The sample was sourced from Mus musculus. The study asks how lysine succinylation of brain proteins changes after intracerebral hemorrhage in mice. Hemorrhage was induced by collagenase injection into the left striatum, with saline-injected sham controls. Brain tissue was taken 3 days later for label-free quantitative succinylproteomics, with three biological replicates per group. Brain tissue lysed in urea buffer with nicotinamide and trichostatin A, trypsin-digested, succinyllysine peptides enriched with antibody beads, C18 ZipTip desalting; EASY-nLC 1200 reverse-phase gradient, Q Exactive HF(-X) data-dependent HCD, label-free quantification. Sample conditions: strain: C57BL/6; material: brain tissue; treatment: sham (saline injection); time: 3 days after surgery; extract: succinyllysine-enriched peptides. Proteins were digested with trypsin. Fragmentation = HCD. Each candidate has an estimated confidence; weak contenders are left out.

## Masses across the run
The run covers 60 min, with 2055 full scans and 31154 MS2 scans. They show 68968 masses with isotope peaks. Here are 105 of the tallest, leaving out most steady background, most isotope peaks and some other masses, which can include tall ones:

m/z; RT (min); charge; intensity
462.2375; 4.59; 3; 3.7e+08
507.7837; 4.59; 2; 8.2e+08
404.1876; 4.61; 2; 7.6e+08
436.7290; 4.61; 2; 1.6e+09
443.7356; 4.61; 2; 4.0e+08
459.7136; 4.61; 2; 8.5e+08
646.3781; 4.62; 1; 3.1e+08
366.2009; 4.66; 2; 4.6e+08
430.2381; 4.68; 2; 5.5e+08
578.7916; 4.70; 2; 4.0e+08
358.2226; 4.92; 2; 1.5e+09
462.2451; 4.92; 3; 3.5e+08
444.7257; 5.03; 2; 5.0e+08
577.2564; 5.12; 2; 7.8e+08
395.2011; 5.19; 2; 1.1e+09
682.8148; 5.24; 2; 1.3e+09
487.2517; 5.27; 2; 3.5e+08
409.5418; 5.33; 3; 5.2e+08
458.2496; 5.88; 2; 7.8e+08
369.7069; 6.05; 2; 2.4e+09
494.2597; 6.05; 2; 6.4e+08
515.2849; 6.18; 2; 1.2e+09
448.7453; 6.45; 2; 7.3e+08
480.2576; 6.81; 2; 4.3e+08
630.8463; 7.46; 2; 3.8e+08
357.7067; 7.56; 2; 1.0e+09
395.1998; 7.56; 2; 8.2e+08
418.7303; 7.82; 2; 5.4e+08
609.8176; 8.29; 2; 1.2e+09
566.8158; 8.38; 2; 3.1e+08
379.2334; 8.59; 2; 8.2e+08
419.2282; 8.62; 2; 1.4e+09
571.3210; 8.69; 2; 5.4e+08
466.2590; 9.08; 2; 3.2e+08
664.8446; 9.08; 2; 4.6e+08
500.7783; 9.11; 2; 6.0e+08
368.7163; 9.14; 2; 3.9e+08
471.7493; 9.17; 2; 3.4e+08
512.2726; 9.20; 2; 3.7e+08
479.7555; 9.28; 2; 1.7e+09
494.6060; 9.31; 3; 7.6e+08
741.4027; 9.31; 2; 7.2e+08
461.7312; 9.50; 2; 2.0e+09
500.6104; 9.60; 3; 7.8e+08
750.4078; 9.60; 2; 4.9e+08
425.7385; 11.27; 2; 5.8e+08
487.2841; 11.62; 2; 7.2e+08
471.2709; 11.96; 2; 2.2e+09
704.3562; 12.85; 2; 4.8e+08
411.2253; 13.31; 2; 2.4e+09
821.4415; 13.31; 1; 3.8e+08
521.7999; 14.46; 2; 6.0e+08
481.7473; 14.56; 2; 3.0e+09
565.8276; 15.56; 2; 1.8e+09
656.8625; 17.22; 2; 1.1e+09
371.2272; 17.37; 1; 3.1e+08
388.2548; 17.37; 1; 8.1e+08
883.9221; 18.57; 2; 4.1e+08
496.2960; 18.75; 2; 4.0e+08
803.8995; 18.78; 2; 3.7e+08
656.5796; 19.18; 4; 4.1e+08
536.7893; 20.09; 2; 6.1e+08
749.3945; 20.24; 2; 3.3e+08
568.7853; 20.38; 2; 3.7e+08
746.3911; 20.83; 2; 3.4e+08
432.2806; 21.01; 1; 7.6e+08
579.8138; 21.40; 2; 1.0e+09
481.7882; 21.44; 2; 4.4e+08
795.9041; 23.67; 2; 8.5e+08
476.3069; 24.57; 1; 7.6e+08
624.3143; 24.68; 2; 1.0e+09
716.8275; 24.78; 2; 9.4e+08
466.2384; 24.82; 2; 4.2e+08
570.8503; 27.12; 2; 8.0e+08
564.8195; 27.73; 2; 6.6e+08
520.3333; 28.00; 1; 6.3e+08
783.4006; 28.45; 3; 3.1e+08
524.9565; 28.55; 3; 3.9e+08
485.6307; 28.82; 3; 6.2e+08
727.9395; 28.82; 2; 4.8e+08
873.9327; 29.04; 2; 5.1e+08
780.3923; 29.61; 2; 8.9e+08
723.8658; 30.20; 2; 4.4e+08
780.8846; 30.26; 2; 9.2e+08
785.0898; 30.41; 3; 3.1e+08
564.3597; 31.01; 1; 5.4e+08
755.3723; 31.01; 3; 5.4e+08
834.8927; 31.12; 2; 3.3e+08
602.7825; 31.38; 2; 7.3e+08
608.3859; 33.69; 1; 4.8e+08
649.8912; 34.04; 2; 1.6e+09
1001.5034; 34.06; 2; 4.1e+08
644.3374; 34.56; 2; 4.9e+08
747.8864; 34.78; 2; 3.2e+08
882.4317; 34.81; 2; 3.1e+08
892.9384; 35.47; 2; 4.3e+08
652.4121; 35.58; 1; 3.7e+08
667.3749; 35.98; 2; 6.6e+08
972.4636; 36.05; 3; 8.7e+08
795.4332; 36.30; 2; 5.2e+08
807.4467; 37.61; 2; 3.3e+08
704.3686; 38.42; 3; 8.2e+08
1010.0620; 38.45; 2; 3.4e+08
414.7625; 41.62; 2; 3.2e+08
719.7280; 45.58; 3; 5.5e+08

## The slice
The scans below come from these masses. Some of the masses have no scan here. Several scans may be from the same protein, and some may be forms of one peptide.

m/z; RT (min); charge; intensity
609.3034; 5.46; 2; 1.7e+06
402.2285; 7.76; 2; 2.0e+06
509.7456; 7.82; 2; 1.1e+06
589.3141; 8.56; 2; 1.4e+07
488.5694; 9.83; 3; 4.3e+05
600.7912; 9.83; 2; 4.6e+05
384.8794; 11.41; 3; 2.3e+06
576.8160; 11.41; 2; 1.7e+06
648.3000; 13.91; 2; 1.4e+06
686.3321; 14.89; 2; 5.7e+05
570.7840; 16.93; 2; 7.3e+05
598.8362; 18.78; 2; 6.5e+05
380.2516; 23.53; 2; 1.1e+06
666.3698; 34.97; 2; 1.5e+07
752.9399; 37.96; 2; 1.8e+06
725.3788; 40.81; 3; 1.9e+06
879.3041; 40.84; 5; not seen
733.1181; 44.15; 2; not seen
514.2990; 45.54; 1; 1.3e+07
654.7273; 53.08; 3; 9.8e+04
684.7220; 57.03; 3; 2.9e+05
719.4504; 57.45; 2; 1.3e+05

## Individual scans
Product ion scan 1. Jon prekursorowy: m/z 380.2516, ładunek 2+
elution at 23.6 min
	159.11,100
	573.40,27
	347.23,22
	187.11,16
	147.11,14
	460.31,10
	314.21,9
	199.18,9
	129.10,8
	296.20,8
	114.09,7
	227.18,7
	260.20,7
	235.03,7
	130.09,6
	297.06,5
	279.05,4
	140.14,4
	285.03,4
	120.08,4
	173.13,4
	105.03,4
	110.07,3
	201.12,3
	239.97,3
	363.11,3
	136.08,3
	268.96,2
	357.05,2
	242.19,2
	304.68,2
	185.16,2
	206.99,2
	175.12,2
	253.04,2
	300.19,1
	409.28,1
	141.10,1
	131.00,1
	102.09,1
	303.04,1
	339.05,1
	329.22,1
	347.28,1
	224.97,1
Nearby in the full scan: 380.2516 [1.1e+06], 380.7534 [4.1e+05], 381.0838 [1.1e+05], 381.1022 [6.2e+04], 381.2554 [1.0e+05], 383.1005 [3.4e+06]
Marked peaks: y1 = 147.11, y2 = 260.20, y3 = 347.23, y4 = 460.31, y5 = 573.40, b2 = 187.11, b3 = 300.19, y1-H2O = 129.10, y1-NH3 = 130.09, y2-H2O = 242.19, y3-H2O = 329.22, a2 = 159.11, int IS-CO = 173.13, int LI-CO = 199.18, int IS = 201.12, int LI = 227.18, int LIS-H2O = 296.20, int LIS = 314.21
Ranking:
- SVLISLK (confidence 0.85)
Protein: Clathrin light chain A (Clta, O08585) (or a close relative)

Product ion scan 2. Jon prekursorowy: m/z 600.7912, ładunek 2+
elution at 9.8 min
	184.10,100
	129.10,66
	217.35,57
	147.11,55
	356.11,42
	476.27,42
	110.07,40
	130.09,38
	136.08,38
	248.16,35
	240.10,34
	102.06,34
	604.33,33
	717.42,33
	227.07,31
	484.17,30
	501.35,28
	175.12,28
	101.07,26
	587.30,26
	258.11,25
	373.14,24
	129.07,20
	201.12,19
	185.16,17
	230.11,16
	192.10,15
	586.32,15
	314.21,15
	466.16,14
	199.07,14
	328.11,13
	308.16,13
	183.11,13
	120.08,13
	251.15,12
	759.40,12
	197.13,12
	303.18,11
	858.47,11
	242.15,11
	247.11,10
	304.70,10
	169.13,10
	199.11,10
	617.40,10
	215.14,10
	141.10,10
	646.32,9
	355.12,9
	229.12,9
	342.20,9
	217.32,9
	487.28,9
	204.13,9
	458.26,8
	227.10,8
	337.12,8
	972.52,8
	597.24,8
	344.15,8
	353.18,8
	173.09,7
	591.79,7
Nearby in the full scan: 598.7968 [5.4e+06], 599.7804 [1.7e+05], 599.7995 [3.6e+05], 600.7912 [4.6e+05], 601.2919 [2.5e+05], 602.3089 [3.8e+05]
Marked peaks: y1 = 147.11, y2 = 248.16, y3 = 476.27, y4 = 604.33, b2 = 227.07, b3 = 356.11, b4 = 484.17, y1-H2O = 129.10, y1-NH3 = 130.09, y3-H2O = 458.26, y4-H2O = 586.32, y4-NH3 = 587.30, b4-H2O = 466.16, a2 = 199.07, a3 = 328.11, p-H2O^2+ = 591.79, int DEQ-H2O = 355.12, int DEQ = 373.14, imm. Q = 101.07, imm. E = 102.06
Ranking:
- [-17.0265]-QDEQLQK[+100.0160]TK (confidence 0.99)
Protein: Clathrin light chain A (Clta, O08585)

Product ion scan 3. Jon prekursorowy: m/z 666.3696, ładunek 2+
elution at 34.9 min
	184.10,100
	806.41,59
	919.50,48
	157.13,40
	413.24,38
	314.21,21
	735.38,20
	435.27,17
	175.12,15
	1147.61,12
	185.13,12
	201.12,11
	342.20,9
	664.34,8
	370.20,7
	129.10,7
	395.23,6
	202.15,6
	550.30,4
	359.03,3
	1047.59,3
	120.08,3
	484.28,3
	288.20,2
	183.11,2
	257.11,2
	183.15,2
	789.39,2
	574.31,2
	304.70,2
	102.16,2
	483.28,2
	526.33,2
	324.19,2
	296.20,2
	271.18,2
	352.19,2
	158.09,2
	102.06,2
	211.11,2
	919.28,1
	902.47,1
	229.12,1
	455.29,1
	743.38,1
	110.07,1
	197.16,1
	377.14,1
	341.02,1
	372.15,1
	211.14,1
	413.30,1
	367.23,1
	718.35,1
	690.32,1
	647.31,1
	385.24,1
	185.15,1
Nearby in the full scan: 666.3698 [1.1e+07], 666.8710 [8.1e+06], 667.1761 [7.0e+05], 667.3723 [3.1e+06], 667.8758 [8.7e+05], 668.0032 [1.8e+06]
Marked peaks: y1 = 175.12, y2 = 288.20, y3 = 435.27, y4 = 550.30, y5 = 664.34, y6 = 735.38, y7 = 806.41, y8 = 919.50, y9 = 1147.61, y9^2+ = 574.31, b2 = 185.13, b3 = 413.24, b4 = 526.33, y1-NH3 = 158.09, y2-NH3 = 271.18, y5-NH3 = 647.31, y6-NH3 = 718.35, y7-NH3 = 789.39, y8-NH3 = 902.47, b3-H2O = 395.23, a2 = 157.13, a3 = 385.24, int IK[+100.0160]-CO = 314.21, int IK[+100.0160] = 342.20, int AAND = 372.15, int NDF = 377.14, int K[+100.0160]LAA = 484.28, imm. F = 120.08
Ranking:
- AIK[+100.0160]LAANDFLR (confidence 0.99)
Protein: Mitochondrial glutamate carrier 2 (Slc25a18, Q9DB41)

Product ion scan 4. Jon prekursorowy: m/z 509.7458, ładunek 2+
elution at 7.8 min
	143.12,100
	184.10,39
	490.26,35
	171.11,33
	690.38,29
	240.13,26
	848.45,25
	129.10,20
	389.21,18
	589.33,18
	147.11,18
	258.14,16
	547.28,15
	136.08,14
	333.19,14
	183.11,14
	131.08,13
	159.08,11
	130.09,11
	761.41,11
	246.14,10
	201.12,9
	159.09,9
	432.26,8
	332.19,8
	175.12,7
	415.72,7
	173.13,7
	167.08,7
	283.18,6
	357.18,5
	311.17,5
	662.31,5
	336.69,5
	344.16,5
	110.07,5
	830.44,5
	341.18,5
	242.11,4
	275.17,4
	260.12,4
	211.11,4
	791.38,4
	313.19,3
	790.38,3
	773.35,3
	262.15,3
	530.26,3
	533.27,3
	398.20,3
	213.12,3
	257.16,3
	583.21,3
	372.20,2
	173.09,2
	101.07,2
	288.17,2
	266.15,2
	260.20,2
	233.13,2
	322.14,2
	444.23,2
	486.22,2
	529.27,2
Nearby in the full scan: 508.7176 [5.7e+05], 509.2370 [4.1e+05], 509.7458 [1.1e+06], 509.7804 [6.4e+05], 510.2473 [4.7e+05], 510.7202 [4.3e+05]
Marked peaks: y1 = 147.11, y2 = 333.19, y4 = 533.27, y5 = 662.31, y6 = 790.38, b2 = 357.18, b3 = 486.22, y1-H2O = 129.10, y1-NH3 = 130.09, y3-H2O = 444.23, y6-NH3 = 773.35, a1 = 201.12, imm. Q = 101.07, imm. W = 159.09
Ranking:
- K[+100.0160]QEAEWK (confidence 0.90)
Protein: Clathrin light chain A (Clta, O08585)
Probably co-isolated: GLSATVTGGQK (2+), giving b2 = 171.11, b3 = 258.14, y2 = 275.17, y3 = 332.19, y4 = 389.21, y5 = 490.26, y6 = 589.33, y7 = 690.38, y8 = 761.41, y9 = 848.45

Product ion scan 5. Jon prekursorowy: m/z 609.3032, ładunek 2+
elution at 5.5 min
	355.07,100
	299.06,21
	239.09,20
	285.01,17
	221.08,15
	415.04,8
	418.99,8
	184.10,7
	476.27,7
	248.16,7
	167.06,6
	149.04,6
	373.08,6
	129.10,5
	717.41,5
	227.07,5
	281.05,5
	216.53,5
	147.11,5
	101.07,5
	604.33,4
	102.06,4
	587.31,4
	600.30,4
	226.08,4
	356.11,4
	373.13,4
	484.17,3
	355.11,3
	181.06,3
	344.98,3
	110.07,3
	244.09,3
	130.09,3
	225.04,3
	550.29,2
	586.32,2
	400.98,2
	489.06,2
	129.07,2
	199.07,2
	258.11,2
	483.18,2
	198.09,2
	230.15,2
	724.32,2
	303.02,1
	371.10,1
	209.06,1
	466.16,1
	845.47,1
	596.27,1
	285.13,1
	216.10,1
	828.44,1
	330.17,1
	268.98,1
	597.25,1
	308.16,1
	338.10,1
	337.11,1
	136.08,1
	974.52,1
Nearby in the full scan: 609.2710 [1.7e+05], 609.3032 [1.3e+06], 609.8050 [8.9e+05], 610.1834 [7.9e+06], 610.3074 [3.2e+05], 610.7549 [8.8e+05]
Against scan 2, this peptide measures about 17.02 Da heavier. Recurring here: that scan's y1, y2, y3 and y4. Shifted by that mass: that scan's b2 to 244.09, b3 to 373.13.
Marked peaks: y1 = 147.11, y2 = 248.16, y3 = 476.27, y4 = 604.33, y5 = 717.41, y6 = 845.47, y7 = 974.52, b2 = 244.09, b3 = 373.13, y1-H2O = 129.10, y1-NH3 = 130.09, y2-H2O = 230.15, y4-H2O = 586.32, y4-NH3 = 587.31, y6-NH3 = 828.44, b2-H2O = 226.08, b2-NH3 = 227.07, b3-NH3 = 356.11, b4-H2O = 483.18, b4-NH3 = 484.17, b5-H2O = 596.27, b5-NH3 = 597.25, b6-H2O = 724.32, a1 = 101.07, a2 = 216.10, p-H2O^2+ = 600.30, imm. E = 102.06
Ranking:
- QDEQLQK[+100.0160]TK (confidence 0.99)
Protein: Clathrin light chain A (Clta, O08585)

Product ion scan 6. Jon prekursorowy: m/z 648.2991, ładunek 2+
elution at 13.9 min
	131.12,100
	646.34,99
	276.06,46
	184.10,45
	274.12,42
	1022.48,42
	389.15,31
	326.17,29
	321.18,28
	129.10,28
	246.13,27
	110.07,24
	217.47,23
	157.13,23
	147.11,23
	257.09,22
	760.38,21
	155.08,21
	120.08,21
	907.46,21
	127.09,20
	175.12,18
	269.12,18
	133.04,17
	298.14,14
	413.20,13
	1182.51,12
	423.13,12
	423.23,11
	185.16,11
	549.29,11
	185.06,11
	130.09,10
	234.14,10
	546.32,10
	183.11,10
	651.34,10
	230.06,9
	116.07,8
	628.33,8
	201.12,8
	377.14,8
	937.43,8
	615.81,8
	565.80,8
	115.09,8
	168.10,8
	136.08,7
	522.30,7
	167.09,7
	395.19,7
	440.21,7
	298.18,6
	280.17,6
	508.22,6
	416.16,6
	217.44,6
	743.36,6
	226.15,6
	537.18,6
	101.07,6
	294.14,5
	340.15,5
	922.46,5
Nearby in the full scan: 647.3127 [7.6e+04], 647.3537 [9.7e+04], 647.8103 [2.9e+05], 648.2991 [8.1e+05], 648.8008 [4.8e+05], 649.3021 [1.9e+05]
Marked peaks: y1 = 147.11, y2 = 234.14, y3 = 321.18, y4 = 549.29, y5 = 646.34, y6 = 760.38, y7 = 907.46, y8 = 1022.48, y9 = 1182.51, b2 = 274.12, b3 = 389.15, y1-H2O = 129.10, y1-NH3 = 130.09, y5-H2O = 628.33, y6-NH3 = 743.36, a2 = 246.13, int DFN = 377.14, int PK[+100.0160]S-H2O = 395.19, int PK[+100.0160]S = 413.20, int C[+57.0215]DF = 423.13, int NPK[+100.0160] = 440.21, int C[+57.0215]DFN = 537.18, imm. F = 120.08, imm. C(cam) = 133.04
Ranking:
- LC[+57.0215]DFNPK[+100.0160]SSK (confidence 0.99)
Protein: Clathrin light chain A (Clta, O08585) (or a close relative)

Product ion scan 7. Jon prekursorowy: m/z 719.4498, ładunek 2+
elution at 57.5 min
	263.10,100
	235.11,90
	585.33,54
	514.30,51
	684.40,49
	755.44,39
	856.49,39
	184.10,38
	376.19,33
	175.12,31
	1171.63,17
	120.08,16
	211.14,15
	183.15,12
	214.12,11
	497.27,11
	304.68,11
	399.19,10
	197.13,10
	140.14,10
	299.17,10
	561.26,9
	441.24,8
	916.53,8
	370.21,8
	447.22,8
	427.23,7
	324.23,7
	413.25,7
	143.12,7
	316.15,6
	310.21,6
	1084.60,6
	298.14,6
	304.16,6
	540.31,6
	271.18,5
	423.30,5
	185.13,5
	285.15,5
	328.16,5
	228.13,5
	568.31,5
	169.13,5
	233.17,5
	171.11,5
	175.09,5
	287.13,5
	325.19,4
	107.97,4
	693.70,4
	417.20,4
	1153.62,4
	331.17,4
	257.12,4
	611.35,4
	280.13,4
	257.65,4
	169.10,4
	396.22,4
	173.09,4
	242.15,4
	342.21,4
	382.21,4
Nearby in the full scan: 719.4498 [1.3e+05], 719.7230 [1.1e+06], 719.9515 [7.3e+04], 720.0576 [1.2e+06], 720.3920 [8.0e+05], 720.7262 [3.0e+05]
Marked peaks: no assignments
Ranking: none found

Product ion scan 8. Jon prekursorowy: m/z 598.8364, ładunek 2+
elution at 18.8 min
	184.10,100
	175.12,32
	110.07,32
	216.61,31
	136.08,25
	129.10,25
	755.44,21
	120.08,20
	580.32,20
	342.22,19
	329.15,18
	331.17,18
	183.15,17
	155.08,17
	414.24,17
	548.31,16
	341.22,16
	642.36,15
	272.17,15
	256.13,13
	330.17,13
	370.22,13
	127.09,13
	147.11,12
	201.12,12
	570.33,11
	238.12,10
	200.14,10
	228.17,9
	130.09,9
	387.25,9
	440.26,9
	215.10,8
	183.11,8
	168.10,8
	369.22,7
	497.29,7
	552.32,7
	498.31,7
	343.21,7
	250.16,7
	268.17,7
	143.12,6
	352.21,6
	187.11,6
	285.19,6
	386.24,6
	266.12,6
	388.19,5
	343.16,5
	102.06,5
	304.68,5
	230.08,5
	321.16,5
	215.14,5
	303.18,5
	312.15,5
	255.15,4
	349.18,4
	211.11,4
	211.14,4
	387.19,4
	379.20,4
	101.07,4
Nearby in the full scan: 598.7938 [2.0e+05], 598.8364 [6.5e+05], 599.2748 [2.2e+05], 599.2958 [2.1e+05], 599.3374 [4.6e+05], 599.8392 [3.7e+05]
Marked peaks: y1 = 175.12, y2 = 272.17, y3 = 343.21, y4 = 414.24, y5 = 642.36, y6 = 755.44, b2 = 215.10, b3 = 329.15, y2-NH3 = 255.15, a2 = 187.11
Ranking:
- VDNIIK[+100.0160]AAPR (confidence 0.99)
Protein: T-complex protein 1 subunit beta (Cct2, P80314)

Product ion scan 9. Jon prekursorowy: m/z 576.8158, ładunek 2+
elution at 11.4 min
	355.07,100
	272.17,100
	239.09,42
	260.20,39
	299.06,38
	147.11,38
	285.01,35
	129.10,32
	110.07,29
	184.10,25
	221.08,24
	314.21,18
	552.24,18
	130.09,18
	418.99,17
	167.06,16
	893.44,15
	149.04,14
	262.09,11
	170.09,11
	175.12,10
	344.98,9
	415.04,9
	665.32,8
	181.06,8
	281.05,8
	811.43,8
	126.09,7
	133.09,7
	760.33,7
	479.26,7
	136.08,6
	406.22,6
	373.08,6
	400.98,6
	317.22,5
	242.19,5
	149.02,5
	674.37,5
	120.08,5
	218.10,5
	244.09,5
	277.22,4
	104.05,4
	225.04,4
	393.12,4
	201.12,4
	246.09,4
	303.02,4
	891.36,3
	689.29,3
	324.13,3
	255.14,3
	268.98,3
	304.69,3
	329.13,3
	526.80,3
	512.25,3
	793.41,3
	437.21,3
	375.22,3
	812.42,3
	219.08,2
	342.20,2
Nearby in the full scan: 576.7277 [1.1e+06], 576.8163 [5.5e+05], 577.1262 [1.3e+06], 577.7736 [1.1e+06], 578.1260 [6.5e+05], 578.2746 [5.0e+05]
Marked peaks: y1 = 147.11, y2 = 260.20, y3 = 375.22, y6 = 674.37, y7 = 811.43, y7^2+ = 406.22, b2 = 342.20, b3 = 479.26, b5 = 665.32, b7 = 893.44, y1-H2O = 129.10, y1-NH3 = 130.09, y2-H2O = 242.19, y7-H2O = 793.41, a1 = 201.12, a2 = 314.21, int HGE = 324.13, int IHGE = 437.21, imm. H = 110.07
Ranking:
- K[+100.0160]IHGEIDIK (confidence 0.99)
Protein: Synapsin-1 (Syn1, O88935)

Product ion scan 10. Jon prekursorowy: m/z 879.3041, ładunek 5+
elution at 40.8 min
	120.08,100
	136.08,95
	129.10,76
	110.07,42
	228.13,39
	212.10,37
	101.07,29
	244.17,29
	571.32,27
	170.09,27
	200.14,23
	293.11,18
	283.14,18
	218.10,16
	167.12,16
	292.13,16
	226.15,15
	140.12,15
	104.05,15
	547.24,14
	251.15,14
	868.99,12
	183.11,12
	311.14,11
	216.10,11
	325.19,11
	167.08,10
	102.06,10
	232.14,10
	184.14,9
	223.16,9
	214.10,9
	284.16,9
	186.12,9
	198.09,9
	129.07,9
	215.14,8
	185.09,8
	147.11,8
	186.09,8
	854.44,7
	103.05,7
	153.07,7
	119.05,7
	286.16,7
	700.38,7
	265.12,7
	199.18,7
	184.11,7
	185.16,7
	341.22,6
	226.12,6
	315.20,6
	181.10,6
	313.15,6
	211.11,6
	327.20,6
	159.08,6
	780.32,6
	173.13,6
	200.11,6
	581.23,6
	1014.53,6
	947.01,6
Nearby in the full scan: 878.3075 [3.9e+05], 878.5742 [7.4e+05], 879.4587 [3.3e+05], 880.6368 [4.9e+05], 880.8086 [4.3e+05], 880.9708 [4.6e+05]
Marked peaks: no assignments
Ranking: unassigned

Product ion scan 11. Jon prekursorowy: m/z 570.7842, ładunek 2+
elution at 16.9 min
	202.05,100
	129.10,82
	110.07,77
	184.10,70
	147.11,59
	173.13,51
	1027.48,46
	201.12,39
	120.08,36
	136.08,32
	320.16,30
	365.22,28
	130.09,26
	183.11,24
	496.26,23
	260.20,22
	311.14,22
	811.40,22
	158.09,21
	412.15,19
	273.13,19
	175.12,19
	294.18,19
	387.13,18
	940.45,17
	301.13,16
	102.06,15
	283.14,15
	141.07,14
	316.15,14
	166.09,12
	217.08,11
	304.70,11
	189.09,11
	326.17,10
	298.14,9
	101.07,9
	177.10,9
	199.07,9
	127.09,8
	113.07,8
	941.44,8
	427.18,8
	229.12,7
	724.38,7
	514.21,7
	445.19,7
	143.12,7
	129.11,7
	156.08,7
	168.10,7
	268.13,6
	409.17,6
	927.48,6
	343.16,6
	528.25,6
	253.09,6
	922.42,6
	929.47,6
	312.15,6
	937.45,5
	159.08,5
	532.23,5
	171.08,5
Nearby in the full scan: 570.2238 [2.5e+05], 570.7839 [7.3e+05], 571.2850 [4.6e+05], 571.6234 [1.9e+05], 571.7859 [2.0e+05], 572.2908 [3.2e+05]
Marked peaks: y1 = 147.11, y2 = 294.18, y3 = 365.22, y4 = 496.26, y5 = 724.38, y6 = 811.40, y7 = 940.45, y8 = 1027.48, b2 = 201.12, y1-H2O = 129.10, y1-NH3 = 130.09, y7-H2O = 922.42, b2-H2O = 183.11, b3-H2O = 312.15, a2 = 173.13, int ESK[+100.0160]-H2O = 427.18, int ESK[+100.0160] = 445.19, int SESK[+100.0160] = 532.23, imm. E = 102.06, imm. F = 120.08
Ranking:
- ISESK[+100.0160]MAFK (confidence 0.99)
Protein: Transgelin-3 (Tagln3, Q9R1Q8)

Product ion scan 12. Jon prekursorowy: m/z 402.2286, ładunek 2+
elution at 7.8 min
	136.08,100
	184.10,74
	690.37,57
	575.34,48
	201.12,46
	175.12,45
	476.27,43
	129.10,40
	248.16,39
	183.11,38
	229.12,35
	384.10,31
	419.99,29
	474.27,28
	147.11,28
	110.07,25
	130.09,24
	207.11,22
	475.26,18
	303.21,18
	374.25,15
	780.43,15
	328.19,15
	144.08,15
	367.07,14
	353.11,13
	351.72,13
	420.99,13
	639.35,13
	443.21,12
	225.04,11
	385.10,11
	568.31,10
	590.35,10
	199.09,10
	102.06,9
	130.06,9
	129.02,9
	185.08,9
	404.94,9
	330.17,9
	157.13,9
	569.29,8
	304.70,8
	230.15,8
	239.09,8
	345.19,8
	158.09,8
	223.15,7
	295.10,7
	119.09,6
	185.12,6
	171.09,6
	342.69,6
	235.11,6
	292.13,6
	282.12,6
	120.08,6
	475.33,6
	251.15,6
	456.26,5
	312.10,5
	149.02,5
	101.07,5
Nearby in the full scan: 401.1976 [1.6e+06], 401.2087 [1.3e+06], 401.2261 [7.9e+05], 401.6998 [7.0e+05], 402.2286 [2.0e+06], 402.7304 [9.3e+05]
Marked peaks: y1 = 147.11, y2 = 248.16, y4 = 476.27, y5 = 575.34, b2 = 229.12, b3 = 328.19, b4 = 443.21, y1-H2O = 129.10, y1-NH3 = 130.09, y2-H2O = 230.15, a2 = 201.12, int DIT = 330.17
Ranking:
- DLVDITK (confidence 0.75)
Protein: General transcription factor IIF subunit 2 (Gtf2f2, Q8R0A0), if the peptide is right

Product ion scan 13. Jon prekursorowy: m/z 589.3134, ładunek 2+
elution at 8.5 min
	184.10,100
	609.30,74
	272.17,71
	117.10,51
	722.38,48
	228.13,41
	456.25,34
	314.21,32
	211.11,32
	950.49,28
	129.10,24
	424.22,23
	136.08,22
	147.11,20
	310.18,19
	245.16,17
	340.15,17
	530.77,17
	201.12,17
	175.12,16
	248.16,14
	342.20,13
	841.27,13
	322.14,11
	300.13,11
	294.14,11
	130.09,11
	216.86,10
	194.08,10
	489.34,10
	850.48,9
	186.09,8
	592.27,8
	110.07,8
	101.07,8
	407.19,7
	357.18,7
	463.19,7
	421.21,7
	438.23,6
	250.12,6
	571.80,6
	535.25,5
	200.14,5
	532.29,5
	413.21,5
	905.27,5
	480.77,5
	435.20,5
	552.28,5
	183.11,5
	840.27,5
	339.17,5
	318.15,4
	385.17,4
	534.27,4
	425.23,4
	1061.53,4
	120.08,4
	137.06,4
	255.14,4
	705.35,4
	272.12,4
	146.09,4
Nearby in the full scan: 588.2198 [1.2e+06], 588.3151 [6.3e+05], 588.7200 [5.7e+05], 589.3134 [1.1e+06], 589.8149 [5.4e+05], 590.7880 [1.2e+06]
Marked peaks: y1 = 147.11, y2 = 310.18, y3 = 424.22, y4 = 552.28, y5 = 609.30, y6 = 722.38, y7 = 950.49, b2 = 228.13, b3 = 456.25, y1-H2O = 129.10, y1-NH3 = 130.09, y3-NH3 = 407.19, y4-NH3 = 535.25, y5-NH3 = 592.27, y6-NH3 = 705.35, y8-NH3 = 1061.53, b2-NH3 = 211.11, b3-H2O = 438.23, a2 = 200.14, int GQN = 300.13, int IGQN = 413.21, int GQNY = 463.19, imm. Q = 101.07, imm. Y = 136.08
Ranking:
- VQK[+100.0160]IGQNYK (confidence 0.99)
Protein: Synapsin-1 (Syn1, O88935)

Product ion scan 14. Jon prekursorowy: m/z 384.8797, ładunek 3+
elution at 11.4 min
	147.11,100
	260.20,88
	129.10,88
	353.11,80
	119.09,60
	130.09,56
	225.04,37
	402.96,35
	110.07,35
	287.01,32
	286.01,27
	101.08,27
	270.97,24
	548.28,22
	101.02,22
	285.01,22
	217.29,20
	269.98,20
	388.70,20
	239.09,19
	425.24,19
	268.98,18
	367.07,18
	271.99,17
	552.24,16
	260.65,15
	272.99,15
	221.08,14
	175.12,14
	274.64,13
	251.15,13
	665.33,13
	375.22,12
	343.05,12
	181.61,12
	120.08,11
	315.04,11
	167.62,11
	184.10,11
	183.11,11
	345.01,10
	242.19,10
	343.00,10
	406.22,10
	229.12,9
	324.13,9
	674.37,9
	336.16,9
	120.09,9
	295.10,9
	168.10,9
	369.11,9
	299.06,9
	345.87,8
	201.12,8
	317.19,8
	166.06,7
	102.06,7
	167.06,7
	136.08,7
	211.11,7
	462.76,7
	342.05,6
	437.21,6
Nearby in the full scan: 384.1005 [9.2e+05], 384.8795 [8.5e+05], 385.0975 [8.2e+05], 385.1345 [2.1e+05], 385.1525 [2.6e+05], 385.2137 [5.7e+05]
The same neutral mass as scan 9, at another charge and at about the same time. Shared peaks include that scan's b5, y1, y2, y3, y6 and y7^2+.
Marked peaks: y1 = 147.11, y2 = 260.20, y3 = 375.22, y6 = 674.37, y7^2+ = 406.22, y8^2+ = 462.76, b5 = 665.33, y1-H2O = 129.10, y1-NH3 = 130.09, y2-H2O = 242.19, a1 = 201.12, int IHGE = 437.21, imm. E = 102.06, imm. H = 110.07
Ranking:
- K[+100.0160]IHGEIDIK (confidence 0.99)
Protein: Synapsin-1 (Syn1, O88935)

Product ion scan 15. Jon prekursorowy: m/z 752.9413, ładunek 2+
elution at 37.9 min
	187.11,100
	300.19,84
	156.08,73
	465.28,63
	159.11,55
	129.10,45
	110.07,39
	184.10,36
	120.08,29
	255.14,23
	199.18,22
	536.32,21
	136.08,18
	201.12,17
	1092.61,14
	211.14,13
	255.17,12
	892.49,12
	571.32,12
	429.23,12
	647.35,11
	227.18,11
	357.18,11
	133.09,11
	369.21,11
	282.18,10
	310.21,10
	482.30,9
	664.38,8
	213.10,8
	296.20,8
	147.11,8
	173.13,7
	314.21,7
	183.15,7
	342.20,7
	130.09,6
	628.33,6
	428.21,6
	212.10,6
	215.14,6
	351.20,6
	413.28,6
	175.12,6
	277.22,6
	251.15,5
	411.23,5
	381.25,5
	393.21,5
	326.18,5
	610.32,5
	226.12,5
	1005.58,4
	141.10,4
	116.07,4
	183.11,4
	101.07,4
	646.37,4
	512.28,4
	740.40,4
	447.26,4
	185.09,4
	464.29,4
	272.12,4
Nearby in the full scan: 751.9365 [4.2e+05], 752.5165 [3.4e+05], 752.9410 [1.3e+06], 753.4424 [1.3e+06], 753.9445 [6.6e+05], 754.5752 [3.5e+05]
Against scan 1, the neutral mass is about 745.38 Da heavier. Shared peaks include that scan's b2 and b3. Shifted by that mass: scan 1's y1 to 892.49 (y7 here), y2 to 1005.58 (y8 here), y3 to 1092.61 (y9 here).
Marked peaks: y1 = 156.08, y2 = 255.14, y4 = 465.28, y5 = 536.32, y6 = 664.38, y7 = 892.49, y8 = 1005.58, y9 = 1092.61, b2 = 187.11, b3 = 300.19, b4 = 413.28, y6-NH3 = 647.35, b3-H2O = 282.18, b5-H2O = 482.30, a2 = 159.11, int IS-CO = 173.13, int IS-H2O = 183.11, int PL-CO = 183.15, int LI-CO = 199.18, int IS = 201.12, int PL = 211.14, int LI = 227.18, int LIS-H2O = 296.20, int PLV = 310.21, int LIS = 314.21, int LK[+100.0160] = 342.20, int K[+100.0160]Q = 357.18, int APLV = 381.25, int SLK[+100.0160]-H2O = 411.23, int K[+100.0160]QA = 428.21, int SLK[+100.0160] = 429.23, imm. Q = 101.07, imm. H = 110.07
Ranking:
- SVLISLK[+100.0160]QAPLVH (confidence 0.99)
Protein: Clathrin light chain A (Clta, O08585)

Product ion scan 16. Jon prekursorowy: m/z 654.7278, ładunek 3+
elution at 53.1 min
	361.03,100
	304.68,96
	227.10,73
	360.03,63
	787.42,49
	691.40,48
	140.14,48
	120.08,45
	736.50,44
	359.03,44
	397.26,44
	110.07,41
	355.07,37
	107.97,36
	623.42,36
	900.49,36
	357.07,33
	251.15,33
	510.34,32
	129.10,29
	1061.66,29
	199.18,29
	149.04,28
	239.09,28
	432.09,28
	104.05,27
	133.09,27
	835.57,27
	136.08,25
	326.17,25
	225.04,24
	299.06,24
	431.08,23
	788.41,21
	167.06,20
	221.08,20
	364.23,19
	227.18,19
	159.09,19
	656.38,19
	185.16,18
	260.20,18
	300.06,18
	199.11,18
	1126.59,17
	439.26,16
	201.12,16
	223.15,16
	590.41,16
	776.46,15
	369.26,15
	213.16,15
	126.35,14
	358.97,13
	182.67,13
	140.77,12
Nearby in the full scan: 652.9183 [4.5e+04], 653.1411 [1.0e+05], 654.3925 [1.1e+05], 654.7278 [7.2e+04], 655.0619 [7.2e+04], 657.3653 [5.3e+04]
Marked peaks: y2 = 260.20, y3 = 397.26, y4 = 510.34, y5 = 623.42, y6 = 736.50, y7 = 835.57, y9 = 1061.66, b5 = 656.38, b6 = 787.42, b7 = 900.49, b9 = 1126.59, y1-H2O = 129.10, int PEV = 326.17, int IIH = 364.23, imm. M = 104.05, imm. H = 110.07, imm. W = 159.09
Ranking:
- KLDLWMLPEVLIIHLK via the M+1 peak (confidence 0.99)
Protein: Ubiquitin carboxyl-terminal hydrolase 11 (Usp11, Q99K46)

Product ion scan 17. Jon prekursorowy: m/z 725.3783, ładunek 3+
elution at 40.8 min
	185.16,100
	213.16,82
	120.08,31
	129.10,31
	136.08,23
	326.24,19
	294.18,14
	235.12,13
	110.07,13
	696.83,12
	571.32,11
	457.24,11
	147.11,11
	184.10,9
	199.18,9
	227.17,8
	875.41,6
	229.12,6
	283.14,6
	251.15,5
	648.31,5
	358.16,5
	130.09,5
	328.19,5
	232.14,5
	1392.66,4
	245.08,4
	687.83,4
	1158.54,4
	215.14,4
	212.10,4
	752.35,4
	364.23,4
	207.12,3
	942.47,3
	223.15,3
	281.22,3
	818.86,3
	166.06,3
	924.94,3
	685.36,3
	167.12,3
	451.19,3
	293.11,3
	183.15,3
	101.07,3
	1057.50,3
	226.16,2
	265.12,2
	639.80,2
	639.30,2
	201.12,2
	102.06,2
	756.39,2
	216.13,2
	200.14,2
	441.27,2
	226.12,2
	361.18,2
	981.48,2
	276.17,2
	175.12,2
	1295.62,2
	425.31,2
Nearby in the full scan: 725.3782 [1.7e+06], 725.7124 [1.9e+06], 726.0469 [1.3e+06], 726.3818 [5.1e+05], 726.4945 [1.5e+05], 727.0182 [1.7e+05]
Marked peaks: y1 = 147.11, y2 = 294.18, y3 = 457.24, y4 = 685.36, y5 = 756.39, y6 = 942.47, y7 = 1057.50, y8 = 1158.54, y9^2+ = 648.31, y10 = 1392.66, y10^2+ = 696.83, y12^2+ = 818.86, y13^2+ = 875.41, y14^2+ = 924.94, y15^2+ = 981.48, b2 = 213.16, b3 = 326.24, b4 = 425.31, y1-H2O = 129.10, y1-NH3 = 130.09, y2-H2O = 276.17, y9-H2O^2+ = 639.30, y10-H2O^2+ = 687.83, y11-H2O^2+ = 752.35, a2 = 185.16, int LL-CO = 199.18, int ID-CO = 201.12, int PH-CO = 207.12, int LL = 227.17, int ID = 229.12, int PH = 235.12, int DE = 245.08, int VID = 328.19, int IDE = 358.16, int LVID = 441.27, int PHTD = 451.19, imm. E = 102.06, imm. H = 110.07, imm. F = 120.08, imm. Y = 136.08, y9-H2O^2+ isotope = 639.80
Ranking:
- VLLVIDEPHTDWAK[+100.0160]YFK (confidence 0.99)
Protein: Synapsin-1 (Syn1, O88935)

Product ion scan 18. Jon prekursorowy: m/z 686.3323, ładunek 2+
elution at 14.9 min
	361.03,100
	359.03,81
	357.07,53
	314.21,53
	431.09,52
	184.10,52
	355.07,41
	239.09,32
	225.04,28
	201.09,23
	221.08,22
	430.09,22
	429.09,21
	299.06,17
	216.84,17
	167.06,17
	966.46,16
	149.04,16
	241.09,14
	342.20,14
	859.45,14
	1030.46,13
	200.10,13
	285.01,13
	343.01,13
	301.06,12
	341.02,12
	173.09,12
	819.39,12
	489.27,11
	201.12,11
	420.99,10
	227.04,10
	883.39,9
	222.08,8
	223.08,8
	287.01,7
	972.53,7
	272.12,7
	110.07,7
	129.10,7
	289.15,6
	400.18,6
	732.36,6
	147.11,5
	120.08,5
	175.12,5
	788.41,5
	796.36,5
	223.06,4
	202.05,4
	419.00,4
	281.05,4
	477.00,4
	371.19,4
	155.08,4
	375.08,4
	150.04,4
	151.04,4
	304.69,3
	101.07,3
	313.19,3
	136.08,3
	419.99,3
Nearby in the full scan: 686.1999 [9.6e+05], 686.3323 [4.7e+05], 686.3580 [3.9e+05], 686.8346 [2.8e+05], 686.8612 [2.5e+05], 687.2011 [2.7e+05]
Marked peaks: y1 = 175.12, y8 = 796.36, y9 = 883.39, y10 = 1030.46, b2 = 342.20, b3 = 489.27, y8-CH4SO = 732.36, y9-CH4SO = 819.39, y10-CH4SO = 966.46, a1 = 201.12, a2 = 314.21, imm. F = 120.08
Ranking:
- K[+100.0160]LFSGATM[+15.9949]ASSR (confidence 0.90)
Protein: Mitochondrial dicarboxylate carrier (Slc25a10, Q9QZD8)

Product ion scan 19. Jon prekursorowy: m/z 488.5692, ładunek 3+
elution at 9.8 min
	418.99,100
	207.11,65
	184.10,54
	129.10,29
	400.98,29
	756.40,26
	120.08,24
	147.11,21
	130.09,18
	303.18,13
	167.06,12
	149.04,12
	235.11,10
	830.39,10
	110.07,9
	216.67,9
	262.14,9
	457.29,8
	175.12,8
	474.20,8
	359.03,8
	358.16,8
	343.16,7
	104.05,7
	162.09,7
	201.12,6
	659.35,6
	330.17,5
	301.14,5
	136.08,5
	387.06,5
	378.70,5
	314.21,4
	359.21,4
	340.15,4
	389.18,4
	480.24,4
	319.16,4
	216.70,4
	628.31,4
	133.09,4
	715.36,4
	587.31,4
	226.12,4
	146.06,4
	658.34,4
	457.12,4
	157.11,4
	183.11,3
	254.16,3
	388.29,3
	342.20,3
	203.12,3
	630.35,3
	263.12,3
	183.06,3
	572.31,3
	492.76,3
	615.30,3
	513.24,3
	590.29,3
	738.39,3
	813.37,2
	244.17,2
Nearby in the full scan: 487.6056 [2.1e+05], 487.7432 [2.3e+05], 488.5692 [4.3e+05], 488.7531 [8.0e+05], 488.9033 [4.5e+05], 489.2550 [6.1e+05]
Marked peaks: no assignments
Ranking: not identified
Several fragments fit a peptide of similar m/z: RPWFAGDK (2+), giving y1 = 147.11, b2 = 254.16, y2 = 262.14, y3 = 319.16, b4 = 587.31, b5 = 658.34, b6 = 715.36, b7 = 830.39

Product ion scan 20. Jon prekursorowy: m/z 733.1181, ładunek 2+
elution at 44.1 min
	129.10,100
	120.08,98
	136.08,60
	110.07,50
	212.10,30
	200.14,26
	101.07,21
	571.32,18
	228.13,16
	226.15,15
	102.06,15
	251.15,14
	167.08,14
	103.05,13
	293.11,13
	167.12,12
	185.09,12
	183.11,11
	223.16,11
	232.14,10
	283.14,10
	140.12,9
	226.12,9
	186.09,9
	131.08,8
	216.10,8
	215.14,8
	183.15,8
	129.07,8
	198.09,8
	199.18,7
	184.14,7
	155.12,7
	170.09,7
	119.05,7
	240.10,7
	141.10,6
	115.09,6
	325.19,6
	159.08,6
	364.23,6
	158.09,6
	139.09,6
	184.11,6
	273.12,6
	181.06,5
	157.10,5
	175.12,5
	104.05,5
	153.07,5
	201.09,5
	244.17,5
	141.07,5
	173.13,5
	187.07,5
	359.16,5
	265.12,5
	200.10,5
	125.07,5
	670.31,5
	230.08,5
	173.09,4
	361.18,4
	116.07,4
Marked peaks: no assignments
Ranking: no confident match

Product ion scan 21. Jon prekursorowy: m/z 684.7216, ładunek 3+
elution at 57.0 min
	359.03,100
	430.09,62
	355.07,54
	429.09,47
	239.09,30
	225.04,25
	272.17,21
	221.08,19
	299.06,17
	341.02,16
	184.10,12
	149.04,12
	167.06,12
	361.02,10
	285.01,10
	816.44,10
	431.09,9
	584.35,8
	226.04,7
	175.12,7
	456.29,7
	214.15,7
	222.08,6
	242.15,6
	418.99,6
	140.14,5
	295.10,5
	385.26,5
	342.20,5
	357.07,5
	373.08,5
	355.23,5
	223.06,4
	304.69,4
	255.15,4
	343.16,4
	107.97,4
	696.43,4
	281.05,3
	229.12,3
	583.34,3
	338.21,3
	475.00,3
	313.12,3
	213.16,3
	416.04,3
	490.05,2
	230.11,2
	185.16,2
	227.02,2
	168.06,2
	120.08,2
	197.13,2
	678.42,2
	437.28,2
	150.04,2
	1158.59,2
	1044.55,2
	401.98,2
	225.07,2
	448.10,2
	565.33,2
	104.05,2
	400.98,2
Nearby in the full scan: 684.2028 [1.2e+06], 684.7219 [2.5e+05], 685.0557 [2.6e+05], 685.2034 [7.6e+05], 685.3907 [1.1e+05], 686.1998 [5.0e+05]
Marked peaks: y1 = 175.12, y2 = 272.17, y3 = 385.26, y4 = 456.29, y5 = 584.35, y7 = 816.44, y8 = 1044.55, y9 = 1158.59, b2 = 242.15, b3 = 355.23, b5 = 583.34, b6 = 696.43, y2-NH3 = 255.15, b3-NH3 = 338.21, b4-NH3 = 437.28, b5-H2O = 565.33, b6-H2O = 678.42, a2 = 214.15, imm. M = 104.05
Ranking:
- QLIVELVVNK[+100.0160]MTQALPR (confidence 0.99)
Protein: Synapsin-1 (Syn1, O88935)

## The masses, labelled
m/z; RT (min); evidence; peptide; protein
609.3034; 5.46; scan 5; QDEQLQK[+100.0160]TK; Clta
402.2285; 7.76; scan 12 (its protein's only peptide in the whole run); DLVDITK (uncertain); Gtf2f2, if the peptide is right (rests on one peptide)
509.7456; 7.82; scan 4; K[+100.0160]QEAEWK; Clta
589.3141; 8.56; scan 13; VQK[+100.0160]IGQNYK; Syn1
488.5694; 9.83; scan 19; not assigned; -
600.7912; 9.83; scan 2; [-17.0265]-QDEQLQK[+100.0160]TK; Clta
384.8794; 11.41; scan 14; K[+100.0160]IHGEIDIK; Syn1
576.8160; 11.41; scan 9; K[+100.0160]IHGEIDIK; Syn1
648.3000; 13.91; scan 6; LC[+57.0215]DFNPK[+100.0160]SSK; Clta (or a close relative)
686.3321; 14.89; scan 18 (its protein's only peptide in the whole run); K[+100.0160]LFSGATM[+15.9949]ASSR; Slc25a10 (rests on one peptide)
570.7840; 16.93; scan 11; ISESK[+100.0160]MAFK; Tagln3
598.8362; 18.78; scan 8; VDNIIK[+100.0160]AAPR; Cct2
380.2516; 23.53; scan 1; SVLISLK; Clta (or a close relative)
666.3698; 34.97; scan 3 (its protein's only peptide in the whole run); AIK[+100.0160]LAANDFLR; Slc25a18 (rests on one peptide)
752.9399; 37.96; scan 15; SVLISLK[+100.0160]QAPLVH; Clta
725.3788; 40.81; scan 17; VLLVIDEPHTDWAK[+100.0160]YFK; Syn1
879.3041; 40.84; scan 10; not assigned; -
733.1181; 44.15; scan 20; not assigned; -
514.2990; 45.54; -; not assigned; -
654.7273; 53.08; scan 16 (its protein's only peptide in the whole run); KLDLWMLPEVLIIHLK via the M+1 peak; Usp11 (rests on one peptide)
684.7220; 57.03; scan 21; QLIVELVVNK[+100.0160]MTQALPR; Syn1
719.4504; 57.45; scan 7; not assigned; -

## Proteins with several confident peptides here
- Scans 1, 2, 4, 5, 6 and 15: 5 peptides of Clathrin light chain A (Clta, O08585). These scans cover residues 129-135, 149-157, 204-213 and 223-235 of its 235 residues. 2 of the peptides could also come from a close relative.
- Scans 9, 13, 14, 17 and 21: 4 peptides of Synapsin-1 (Syn1, O88935). These scans cover residues 115-131, 134-142, 316-324 and 404-420 of its 706 residues.